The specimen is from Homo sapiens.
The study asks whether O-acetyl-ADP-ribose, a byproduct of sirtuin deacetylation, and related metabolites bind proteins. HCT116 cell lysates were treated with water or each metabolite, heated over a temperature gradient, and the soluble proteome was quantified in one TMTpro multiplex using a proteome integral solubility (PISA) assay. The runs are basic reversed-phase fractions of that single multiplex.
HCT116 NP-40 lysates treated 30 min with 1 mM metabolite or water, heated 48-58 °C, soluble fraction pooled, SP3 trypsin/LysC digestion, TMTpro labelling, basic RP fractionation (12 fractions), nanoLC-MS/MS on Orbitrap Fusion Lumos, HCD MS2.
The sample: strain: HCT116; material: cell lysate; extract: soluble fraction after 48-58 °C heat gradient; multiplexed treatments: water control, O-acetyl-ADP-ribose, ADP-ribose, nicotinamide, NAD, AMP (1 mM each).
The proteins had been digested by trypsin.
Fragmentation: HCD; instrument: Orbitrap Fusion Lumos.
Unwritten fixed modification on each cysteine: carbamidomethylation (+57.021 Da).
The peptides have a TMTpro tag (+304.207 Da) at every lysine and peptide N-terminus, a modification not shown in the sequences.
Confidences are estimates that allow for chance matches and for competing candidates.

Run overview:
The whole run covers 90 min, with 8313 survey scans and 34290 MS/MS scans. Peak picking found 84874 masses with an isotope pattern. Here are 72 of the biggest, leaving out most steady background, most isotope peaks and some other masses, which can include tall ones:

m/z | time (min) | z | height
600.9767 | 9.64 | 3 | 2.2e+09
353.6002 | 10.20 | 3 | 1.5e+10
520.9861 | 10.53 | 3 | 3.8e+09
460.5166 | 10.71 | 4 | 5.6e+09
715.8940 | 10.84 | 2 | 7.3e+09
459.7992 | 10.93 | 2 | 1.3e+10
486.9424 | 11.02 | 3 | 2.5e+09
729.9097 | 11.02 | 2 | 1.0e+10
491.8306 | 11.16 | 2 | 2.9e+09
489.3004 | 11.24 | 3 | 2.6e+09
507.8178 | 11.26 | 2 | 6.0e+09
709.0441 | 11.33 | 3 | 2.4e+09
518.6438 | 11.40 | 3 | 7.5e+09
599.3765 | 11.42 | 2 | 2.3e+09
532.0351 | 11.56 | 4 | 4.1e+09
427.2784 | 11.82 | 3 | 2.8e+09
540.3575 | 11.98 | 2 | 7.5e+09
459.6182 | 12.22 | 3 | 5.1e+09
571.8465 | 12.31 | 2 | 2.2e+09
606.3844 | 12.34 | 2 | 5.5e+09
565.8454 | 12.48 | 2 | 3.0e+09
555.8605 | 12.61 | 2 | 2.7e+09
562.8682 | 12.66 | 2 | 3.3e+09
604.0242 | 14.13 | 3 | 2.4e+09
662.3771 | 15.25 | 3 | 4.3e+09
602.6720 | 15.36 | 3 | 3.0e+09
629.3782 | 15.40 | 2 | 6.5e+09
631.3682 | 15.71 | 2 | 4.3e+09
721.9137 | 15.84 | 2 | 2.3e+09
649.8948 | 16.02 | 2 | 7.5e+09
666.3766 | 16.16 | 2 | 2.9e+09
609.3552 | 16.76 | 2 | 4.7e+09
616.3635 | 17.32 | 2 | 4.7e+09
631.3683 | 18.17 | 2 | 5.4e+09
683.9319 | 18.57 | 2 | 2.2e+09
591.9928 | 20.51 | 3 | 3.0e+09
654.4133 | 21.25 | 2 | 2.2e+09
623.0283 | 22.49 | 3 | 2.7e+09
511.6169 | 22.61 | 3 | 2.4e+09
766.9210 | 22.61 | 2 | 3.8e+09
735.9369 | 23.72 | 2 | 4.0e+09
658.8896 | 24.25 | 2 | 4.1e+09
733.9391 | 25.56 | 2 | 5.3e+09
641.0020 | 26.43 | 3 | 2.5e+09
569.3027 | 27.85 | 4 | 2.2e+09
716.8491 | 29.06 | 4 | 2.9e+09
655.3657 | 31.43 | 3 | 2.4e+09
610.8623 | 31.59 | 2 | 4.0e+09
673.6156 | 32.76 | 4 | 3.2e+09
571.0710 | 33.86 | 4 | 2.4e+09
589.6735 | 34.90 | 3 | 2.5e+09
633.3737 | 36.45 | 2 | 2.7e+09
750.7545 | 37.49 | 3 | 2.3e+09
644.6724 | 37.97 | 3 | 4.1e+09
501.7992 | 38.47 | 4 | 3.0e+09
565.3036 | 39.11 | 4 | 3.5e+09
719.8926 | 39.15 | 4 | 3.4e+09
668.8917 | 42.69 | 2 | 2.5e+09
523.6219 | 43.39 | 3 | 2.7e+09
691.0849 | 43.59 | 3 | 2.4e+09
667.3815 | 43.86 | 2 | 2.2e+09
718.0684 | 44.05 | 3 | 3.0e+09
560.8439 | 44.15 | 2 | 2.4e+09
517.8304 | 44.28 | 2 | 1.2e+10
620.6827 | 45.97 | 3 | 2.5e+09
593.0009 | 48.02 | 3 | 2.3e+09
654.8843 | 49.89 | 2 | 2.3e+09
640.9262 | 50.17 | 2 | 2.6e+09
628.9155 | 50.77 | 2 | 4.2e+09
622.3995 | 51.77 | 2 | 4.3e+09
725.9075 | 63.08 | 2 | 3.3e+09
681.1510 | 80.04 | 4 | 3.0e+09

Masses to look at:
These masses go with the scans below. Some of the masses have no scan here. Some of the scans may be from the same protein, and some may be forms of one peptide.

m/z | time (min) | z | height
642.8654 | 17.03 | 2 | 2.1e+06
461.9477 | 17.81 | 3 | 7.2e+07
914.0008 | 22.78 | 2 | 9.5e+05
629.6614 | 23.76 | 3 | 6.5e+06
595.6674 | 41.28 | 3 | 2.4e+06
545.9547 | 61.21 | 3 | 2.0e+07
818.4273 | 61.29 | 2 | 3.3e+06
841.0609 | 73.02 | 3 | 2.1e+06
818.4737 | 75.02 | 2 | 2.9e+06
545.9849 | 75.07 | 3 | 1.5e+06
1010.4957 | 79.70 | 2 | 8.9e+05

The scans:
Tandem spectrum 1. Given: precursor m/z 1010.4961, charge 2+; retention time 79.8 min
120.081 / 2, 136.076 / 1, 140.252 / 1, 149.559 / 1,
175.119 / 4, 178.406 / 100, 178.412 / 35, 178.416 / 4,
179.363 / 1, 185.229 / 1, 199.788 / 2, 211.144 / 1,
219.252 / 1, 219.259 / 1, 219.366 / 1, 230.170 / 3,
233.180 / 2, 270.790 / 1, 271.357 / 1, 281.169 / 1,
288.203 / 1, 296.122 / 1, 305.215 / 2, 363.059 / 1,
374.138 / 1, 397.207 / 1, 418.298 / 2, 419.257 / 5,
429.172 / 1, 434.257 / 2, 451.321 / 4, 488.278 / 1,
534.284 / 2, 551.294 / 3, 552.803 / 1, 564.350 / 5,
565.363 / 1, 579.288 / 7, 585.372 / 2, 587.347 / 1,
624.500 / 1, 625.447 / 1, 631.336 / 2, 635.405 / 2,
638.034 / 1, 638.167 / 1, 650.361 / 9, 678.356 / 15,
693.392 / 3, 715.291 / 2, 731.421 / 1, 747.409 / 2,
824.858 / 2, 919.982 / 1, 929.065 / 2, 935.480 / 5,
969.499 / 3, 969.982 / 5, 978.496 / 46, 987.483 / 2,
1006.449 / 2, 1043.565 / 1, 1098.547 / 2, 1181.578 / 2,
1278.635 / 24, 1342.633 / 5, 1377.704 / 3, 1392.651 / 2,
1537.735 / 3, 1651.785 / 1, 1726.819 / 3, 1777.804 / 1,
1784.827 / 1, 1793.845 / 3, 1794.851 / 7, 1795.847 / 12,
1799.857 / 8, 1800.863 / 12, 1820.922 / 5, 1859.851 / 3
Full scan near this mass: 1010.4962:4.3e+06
Possible sequences:
1. NCVPM(+15.99)EFEEYLLR, very strong, 99%
Source protein: Exportin-6 (XPO6, Q96QU8)
Fragment ions:
120.081 imm. F
136.076 imm. Y
175.119 y1
288.203 y2
305.215 tag ion
419.257 b1
551.294 a2
564.350 y4
579.288 b2
650.361 a3
678.356 b3
693.392 y5
969.499 y7
978.496 precursor-64^2
987.483 b6-64
1098.547 y8
1181.578 y9-64
1278.635 y10-64
1342.633 y10
1377.704 y11-64
1537.735 y12-64

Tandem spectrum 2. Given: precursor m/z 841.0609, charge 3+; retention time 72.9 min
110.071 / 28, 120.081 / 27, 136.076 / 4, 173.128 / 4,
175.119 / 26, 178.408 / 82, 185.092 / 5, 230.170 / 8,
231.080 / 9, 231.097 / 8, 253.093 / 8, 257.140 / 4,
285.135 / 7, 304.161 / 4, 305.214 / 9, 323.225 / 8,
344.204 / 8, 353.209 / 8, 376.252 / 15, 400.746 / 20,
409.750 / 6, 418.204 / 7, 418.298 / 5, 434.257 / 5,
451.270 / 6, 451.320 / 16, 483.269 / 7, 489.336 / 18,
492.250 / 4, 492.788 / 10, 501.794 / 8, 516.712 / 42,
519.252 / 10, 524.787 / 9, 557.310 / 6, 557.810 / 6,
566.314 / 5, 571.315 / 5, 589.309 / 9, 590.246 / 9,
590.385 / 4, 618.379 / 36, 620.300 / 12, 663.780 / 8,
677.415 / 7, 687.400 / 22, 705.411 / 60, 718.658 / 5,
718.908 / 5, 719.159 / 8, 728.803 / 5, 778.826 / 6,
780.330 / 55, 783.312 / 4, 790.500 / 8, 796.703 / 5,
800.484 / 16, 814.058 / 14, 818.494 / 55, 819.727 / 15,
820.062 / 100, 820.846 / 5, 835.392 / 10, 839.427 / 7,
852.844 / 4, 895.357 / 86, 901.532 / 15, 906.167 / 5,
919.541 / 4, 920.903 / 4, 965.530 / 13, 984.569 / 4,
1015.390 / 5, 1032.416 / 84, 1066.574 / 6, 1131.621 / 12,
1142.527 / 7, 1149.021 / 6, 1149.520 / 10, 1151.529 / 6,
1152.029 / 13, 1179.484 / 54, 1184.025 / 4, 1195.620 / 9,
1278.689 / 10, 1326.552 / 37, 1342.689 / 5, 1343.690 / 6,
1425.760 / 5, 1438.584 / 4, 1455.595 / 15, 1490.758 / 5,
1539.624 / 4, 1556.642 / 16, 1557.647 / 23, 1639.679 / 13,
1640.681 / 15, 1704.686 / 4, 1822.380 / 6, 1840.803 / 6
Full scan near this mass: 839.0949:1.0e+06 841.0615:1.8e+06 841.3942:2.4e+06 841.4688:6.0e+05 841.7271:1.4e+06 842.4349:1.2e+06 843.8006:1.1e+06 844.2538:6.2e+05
Possible sequences:
1. ALESLM(+15.99)TEFFHDCTTNER, very strong, 99%
Source protein: Exportin-6 (XPO6, Q96QU8)
Fragment ions:
110.071 imm. H
120.081 imm. F
175.119 y1
231.097 internal TE
253.093 internal HD
257.140 internal FH-28
285.135 internal FH
304.161 y2
305.214 tag ion
376.252 b1
418.204 y3
489.336 b2
516.712 y8^2
519.252 y4
590.246 y9^2
590.385 a3
618.379 b3
620.300 y5
663.780 y10^2
677.415 a4
687.400 b4-18
705.411 b4
778.826 y12^2
780.330 y6
790.500 a5
800.484 b5-18
818.494 b5
819.727 precursor-64^3
835.392 precursor-17^3
895.357 y7
901.532 b6-64
965.530 b6
1015.390 y8-17
1032.416 y8
1066.574 b7
1131.621 b8-64
1179.484 y9
1195.620 b8
1278.689 b9-64
1326.552 y10
1342.689 b9
1343.690 b9 isotope
1425.760 b10-64
1455.595 y11
1539.624 y12-17
1556.642 y12
1557.647 y12 isotope
1639.679 y13-64
1640.681 y13-64 isotope

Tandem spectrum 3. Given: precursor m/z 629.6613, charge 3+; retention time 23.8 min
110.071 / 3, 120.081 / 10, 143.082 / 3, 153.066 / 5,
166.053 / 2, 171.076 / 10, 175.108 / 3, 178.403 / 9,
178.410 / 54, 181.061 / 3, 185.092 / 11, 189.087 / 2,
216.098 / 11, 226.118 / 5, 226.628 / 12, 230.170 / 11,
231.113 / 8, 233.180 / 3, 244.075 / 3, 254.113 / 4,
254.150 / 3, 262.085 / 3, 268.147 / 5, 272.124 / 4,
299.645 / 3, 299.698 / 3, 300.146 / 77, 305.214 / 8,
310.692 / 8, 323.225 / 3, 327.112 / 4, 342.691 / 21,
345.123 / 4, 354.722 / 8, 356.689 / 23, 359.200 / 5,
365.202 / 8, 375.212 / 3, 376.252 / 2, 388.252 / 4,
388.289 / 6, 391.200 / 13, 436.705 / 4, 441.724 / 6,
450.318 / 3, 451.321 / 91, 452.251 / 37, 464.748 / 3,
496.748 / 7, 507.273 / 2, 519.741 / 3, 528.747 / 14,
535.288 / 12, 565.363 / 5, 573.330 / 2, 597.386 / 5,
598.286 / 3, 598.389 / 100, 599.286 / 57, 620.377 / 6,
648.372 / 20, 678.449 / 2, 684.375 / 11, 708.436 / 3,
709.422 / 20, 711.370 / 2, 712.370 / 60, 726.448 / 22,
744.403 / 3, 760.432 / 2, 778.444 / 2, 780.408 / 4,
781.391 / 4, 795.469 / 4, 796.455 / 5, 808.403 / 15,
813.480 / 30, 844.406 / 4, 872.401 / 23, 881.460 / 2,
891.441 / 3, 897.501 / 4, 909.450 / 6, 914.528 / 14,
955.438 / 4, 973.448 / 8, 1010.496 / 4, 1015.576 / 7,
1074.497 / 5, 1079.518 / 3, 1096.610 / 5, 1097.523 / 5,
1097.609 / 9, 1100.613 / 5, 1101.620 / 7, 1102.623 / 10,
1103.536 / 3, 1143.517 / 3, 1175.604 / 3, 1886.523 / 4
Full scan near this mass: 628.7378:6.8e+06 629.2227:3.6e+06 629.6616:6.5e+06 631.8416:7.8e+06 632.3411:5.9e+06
Possible sequences:
1. M(+15.99)M(+15.99)LCTTSQFK, very strong, 99%
Source protein: CWF19-like protein 1 (CWF19L1, Q69YN2)
Fragment ions:
120.081 imm. F
171.076 internal TS-18
189.087 internal TS
216.098 internal SQ
244.075 internal CT-18
262.085 internal CT
299.698 y2^2
305.214 tag ion
451.321 y1
452.251 b1
535.288 b2-64
598.389 y2
599.286 b2
648.372 b3-64
684.375 a3
708.436 y3-18
709.422 y3-17
712.370 b3
726.448 y3
795.469 y4-18
796.455 y4-17
808.403 b4-64
813.480 y4
844.406 a4
872.401 b4
897.501 y5-17
909.450 b5-64
914.528 y5
955.438 b5-18
973.448 b5
1010.496 b6-64
1015.576 y6
1074.497 b6
1143.517 b7-18
1175.604 y7

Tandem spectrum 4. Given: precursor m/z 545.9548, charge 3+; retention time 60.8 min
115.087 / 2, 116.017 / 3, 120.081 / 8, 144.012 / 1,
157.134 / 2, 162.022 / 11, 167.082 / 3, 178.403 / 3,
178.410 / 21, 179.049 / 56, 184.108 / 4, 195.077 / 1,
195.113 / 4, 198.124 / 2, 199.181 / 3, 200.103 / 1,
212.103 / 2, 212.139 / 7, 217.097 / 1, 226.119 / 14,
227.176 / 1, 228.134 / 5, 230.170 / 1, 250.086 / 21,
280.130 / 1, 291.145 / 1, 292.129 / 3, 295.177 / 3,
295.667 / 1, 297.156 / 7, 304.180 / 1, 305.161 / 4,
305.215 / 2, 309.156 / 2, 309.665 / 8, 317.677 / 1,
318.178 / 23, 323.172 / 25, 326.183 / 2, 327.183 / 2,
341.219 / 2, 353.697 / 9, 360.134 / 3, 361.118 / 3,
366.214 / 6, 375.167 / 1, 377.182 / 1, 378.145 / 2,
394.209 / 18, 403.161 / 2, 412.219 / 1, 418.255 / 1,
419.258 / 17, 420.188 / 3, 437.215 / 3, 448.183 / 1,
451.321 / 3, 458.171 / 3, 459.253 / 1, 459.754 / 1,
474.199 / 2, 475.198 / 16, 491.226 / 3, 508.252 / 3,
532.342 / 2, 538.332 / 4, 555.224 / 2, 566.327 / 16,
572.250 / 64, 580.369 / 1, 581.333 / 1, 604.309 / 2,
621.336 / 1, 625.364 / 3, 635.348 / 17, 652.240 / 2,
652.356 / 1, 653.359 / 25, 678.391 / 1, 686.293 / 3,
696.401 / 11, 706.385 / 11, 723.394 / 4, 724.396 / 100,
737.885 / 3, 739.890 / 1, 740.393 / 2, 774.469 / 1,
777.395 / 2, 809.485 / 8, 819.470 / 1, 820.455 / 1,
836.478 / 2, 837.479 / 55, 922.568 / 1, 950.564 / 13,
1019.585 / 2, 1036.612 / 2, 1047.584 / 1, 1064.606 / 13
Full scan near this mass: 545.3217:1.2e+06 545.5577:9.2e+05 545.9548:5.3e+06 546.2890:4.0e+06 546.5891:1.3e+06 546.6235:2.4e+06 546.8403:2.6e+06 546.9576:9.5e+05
Possible sequences:
1. NFSAIINPPQAC, very strong, 99%
Source protein: Dihydrolipoyllysine-residue acetyltransferase component of pyruvate dehydrogenase complex, mitochondrial (DLAT, P10515)
Fragment ions:
120.081 imm. F
179.049 y1
184.108 internal NP-28
195.113 internal PP
198.124 internal PQ-28
199.181 internal II-28
200.103 internal QA
212.103 internal NP
226.119 internal PQ
227.176 internal II
228.134 internal IN
250.086 y2
297.156 internal PQA
305.215 tag ion
309.156 internal NPP
323.172 internal PPQ
341.219 internal IIN
360.134 y3-18
361.118 y3-17
378.145 y3
394.209 internal PPQA
419.258 b1
437.215 internal NPPQ
458.171 y4-17
475.198 y4
538.332 a2
555.224 y5-17
566.327 b2
572.250 y5
625.364 a3
635.348 b3-18
653.359 b3
686.293 y6
696.401 a4
706.385 b4-18
724.396 b4
809.485 a5
819.470 b5-18
820.455 b5-17
837.479 b5
922.568 a6
950.564 b6
1036.612 a7
1047.584 b7-17
1064.606 b7

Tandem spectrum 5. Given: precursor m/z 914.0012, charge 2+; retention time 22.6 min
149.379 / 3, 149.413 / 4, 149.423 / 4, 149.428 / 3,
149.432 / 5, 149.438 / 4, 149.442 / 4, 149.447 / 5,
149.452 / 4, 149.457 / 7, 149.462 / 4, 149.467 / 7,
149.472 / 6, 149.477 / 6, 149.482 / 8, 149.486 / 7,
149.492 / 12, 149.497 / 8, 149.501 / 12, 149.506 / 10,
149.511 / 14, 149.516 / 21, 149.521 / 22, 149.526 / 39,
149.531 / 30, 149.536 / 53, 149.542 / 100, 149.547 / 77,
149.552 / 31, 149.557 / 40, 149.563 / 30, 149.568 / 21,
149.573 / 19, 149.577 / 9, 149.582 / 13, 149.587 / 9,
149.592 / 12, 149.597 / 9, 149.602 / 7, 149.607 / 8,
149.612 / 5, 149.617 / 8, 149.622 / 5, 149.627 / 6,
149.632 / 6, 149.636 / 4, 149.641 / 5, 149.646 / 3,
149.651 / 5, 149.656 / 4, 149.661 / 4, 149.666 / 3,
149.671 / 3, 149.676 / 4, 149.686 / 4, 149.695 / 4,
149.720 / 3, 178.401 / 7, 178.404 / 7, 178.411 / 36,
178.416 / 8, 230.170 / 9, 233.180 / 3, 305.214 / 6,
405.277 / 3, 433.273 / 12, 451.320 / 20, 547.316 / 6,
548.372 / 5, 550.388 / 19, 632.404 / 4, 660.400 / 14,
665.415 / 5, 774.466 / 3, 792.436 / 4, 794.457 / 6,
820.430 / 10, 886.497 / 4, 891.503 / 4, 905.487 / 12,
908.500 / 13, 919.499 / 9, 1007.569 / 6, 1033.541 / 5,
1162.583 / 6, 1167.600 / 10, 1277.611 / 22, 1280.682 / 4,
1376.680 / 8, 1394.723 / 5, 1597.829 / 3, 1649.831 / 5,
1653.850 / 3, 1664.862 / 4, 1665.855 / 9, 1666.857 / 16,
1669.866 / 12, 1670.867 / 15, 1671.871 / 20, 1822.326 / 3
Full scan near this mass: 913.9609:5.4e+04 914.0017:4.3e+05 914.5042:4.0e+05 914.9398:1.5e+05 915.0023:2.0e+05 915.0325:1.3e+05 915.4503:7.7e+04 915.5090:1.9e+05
Possible sequences:
1. QNLCVNEDVK, very strong, 99%
Source protein: ATP-dependent DNA helicase DDX11 (DDX11, Q96FC9)
Fragment ions:
305.214 tag ion
405.277 a1
433.273 b1
451.320 y1
547.316 b2
550.388 y2
632.404 a3
660.400 b3
665.415 y3
792.436 a4
794.457 y4
820.430 b4
891.503 a5
905.487 precursor-17^2
908.500 y5
919.499 b5
1007.569 y6
1033.541 b6
1162.583 b7
1167.600 y7
1277.611 b8
1280.682 y8
1376.680 b9
1394.723 y9

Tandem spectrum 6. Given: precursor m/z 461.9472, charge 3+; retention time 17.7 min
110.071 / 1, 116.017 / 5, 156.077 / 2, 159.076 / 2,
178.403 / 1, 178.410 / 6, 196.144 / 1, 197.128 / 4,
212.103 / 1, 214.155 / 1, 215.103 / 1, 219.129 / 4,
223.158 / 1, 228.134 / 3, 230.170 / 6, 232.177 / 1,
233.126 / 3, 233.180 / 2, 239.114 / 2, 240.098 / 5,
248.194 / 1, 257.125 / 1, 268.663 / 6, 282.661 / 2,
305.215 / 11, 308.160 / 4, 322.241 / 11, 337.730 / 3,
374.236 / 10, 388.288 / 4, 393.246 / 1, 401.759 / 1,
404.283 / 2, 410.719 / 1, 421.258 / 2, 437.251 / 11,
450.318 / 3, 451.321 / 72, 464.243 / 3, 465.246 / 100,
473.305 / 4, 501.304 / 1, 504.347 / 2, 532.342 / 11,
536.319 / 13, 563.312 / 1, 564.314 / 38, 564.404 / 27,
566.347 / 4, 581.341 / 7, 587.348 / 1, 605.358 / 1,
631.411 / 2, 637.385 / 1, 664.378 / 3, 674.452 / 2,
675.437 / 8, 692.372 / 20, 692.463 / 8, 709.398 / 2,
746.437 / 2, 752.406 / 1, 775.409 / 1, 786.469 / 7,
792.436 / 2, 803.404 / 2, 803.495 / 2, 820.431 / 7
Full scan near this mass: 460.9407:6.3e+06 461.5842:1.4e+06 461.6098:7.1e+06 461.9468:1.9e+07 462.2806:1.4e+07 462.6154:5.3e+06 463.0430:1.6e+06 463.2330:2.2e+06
Possible sequences:
1. MAGQQLK, weak, 60%
2. MAQGQLK, very weak, 10%
The order of two neighbouring residues is in doubt.
Fragment ions (best match):
257.125 internal QQ
305.215 tag ion
451.321 y1
536.319 a3
564.314 b3
564.404 y2
664.378 a4
674.452 y3-18
675.437 y3-17
692.372 b4
692.463 y3
792.436 a5
803.404 b5-17
803.495 y4-17
820.431 b5

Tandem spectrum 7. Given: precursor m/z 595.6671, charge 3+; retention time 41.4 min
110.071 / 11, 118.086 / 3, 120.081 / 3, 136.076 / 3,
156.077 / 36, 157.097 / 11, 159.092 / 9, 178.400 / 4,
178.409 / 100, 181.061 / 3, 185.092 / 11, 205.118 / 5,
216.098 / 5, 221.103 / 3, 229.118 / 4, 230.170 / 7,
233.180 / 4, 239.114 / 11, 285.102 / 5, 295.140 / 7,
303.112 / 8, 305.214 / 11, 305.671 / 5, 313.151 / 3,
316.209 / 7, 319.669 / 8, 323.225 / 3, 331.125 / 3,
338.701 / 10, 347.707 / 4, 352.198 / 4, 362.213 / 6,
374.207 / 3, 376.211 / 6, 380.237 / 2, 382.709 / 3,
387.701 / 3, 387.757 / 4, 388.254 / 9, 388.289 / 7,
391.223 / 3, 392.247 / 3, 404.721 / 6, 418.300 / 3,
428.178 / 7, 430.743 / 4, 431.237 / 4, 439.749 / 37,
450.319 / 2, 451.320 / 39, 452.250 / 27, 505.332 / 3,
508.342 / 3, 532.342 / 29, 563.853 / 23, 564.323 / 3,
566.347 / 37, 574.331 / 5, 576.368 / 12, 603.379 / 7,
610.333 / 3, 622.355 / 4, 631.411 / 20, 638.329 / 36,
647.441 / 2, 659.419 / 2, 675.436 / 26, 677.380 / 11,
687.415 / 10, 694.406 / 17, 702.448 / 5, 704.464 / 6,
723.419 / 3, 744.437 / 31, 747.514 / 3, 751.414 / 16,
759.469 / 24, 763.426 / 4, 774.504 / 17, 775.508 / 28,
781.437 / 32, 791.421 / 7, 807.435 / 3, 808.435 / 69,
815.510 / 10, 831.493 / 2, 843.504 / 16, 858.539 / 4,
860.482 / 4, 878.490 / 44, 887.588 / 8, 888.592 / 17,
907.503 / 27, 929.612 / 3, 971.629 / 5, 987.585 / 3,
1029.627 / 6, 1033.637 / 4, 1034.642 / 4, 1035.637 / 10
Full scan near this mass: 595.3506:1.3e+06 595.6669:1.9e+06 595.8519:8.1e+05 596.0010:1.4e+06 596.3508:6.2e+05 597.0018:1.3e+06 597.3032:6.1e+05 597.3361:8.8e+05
Possible sequences:
1. M(+15.99)WLGVPSQDK, very strong, 99%
Source protein: Exportin-6 (XPO6, Q96QU8)
Fragment ions:
159.092 imm. W
295.140 internal PSQ-18
305.214 tag ion
313.151 internal PSQ
331.125 internal SQD
338.701 y3-18^2
347.707 y3^2
382.709 y4-17^2
391.223 y4^2
428.178 internal PSQD
430.743 y5-18^2
431.237 y5-17^2
439.749 y5^2
451.320 y1
452.250 b1
566.347 y2
574.331 y8^2
610.333 a2
638.329 b2
677.380 y3-17
687.415 b3-64
694.406 y3
723.419 a3
744.437 b4-64
751.414 b3
763.426 y4-18
781.437 y4
808.435 b4
843.504 b5-64
860.482 y5-18
878.490 y5
907.503 b5

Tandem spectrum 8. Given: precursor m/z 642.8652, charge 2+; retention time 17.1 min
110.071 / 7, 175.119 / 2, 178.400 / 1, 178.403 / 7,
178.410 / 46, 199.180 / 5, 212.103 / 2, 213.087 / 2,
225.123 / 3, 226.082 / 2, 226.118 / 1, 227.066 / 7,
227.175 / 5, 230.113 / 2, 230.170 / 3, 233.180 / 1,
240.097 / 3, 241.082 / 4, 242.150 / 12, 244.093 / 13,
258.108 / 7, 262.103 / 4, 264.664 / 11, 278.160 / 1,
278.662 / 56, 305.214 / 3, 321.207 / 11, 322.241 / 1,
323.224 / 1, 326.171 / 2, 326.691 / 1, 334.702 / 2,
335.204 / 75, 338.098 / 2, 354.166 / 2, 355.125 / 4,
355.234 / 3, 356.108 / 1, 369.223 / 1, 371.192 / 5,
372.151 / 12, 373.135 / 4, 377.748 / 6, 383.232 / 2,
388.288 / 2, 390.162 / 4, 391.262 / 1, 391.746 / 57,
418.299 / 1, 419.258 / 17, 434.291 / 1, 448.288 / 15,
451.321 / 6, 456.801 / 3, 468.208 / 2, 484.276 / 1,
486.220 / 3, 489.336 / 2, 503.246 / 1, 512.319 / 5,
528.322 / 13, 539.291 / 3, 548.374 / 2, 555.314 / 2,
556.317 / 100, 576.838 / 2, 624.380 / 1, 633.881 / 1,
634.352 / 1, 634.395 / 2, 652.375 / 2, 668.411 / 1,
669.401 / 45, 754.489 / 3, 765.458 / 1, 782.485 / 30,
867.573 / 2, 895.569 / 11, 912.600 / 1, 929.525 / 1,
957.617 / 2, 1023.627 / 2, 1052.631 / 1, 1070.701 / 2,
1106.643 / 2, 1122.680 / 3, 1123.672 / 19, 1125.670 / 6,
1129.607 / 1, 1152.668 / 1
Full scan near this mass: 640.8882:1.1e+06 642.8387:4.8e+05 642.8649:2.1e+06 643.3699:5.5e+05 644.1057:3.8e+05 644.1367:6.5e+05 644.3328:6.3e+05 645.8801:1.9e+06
Possible sequences:
1. NHIILQEN, very strong, 99%
Source protein: CWF19-like protein 1 (CWF19L1, Q69YN2)
Fragment ions:
110.071 imm. H
199.180 internal II-28
227.175 internal II
230.113 internal QE-28
240.097 internal QE-18
242.150 internal LQ
244.093 y2-18
258.108 internal QE
262.103 y2
305.214 tag ion
355.234 internal ILQ
371.192 internal LQE
372.151 y3-18
373.135 y3-17
383.232 b4-17^2
390.162 y3
391.262 a1
391.746 b4^2
419.258 b1
448.288 b5^2
484.276 internal ILQE
486.220 y4-17
503.246 y4
512.319 b6^2
528.322 a2
539.291 b2-17
556.317 b2
576.838 b7^2
634.352 precursor-17^2
652.375 b3-17
669.401 b3
754.489 a4
765.458 b4-17
782.485 b4
867.573 a5
895.569 b5
1023.627 b6
1152.668 b7

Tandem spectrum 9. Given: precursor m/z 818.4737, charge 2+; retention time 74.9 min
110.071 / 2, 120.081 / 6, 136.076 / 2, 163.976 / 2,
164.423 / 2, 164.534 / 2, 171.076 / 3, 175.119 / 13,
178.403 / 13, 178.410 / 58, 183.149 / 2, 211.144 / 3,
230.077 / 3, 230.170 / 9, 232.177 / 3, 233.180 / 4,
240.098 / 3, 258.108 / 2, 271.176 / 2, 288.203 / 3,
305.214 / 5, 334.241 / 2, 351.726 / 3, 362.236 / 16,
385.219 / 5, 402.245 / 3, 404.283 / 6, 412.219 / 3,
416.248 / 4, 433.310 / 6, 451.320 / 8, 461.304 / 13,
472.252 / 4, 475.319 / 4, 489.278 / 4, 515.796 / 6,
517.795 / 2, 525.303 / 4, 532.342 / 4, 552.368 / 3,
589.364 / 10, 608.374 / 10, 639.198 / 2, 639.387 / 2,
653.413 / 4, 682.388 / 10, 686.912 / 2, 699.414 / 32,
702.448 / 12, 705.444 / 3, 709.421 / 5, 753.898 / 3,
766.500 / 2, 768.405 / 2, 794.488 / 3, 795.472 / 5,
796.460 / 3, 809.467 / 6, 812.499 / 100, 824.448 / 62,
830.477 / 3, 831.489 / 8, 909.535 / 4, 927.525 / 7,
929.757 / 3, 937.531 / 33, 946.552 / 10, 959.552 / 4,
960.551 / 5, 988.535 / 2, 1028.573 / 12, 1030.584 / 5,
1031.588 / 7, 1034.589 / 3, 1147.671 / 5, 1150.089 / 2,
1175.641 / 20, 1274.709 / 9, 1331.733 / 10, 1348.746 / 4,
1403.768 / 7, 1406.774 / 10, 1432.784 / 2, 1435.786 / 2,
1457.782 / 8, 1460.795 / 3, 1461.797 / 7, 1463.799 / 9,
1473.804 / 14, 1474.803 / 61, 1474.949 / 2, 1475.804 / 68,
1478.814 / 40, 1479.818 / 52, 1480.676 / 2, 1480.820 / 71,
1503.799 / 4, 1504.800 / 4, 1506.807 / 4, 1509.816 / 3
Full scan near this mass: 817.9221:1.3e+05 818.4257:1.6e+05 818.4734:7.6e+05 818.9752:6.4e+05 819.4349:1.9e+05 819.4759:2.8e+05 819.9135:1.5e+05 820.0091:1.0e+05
Possible sequences:
1. GVFTDIPISNIR, very strong, 99%
Source protein: Dihydrolipoyllysine-residue acetyltransferase component of pyruvate dehydrogenase complex, mitochondrial (DLAT, P10515)
Fragment ions:
120.081 imm. F
175.119 y1
271.176 y2-17
288.203 y2
305.214 tag ion
334.241 a1
362.236 b1
385.219 y3-17
402.245 y3
412.219 internal PISN
433.310 a2
461.304 b2
472.252 y4-17
489.278 y4
525.303 internal PISNI
608.374 b3
682.388 y6-17
699.414 y6
709.421 b4
794.488 y7-18
795.472 y7-17
809.467 precursor-18^2
812.499 y7
824.448 b5
909.535 a6
927.525 y8
937.531 b6
1028.573 y9
1034.589 b7
1147.671 b8
1175.641 y10
1274.709 y11
1348.746 b10

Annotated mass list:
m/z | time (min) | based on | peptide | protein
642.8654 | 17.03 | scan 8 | NHIILQEN | CWF19L1
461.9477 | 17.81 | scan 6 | MAGQQLK (uncertain) | -
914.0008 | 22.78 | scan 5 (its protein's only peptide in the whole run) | QNLCVNEDVK | DDX11 (rests on one peptide)
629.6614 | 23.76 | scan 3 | M(+15.99)M(+15.99)LCTTSQFK | CWF19L1
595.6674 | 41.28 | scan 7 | M(+15.99)WLGVPSQDK | XPO6
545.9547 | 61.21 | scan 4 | NFSAIINPPQAC | DLAT
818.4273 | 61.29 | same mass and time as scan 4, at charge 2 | NFSAIINPPQAC | DLAT
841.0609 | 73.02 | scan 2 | ALESLM(+15.99)TEFFHDCTTNER | XPO6
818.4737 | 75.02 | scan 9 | GVFTDIPISNIR | DLAT
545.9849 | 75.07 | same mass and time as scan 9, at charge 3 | GVFTDIPISNIR | DLAT
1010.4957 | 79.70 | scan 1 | NCVPM(+15.99)EFEEYLLR | XPO6

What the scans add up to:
- Scans 1, 2 and 7: 3 peptides of Exportin-6 (XPO6, Q96QU8). These scans cover residues 10-27, 75-84 and 323-335 of its 1125 residues.
- Scans 3 and 8: 2 peptides of CWF19-like protein 1 (CWF19L1, Q69YN2). These scans cover residues 138-147 and 209-216 of its 538 residues.
- Scans 4 and 9: 2 peptides of Dihydrolipoyllysine-residue acetyltransferase component of pyruvate dehydrogenase complex, mitochondrial (DLAT, P10515). These scans cover residues 418-429 and 575-586 of its 647 residues.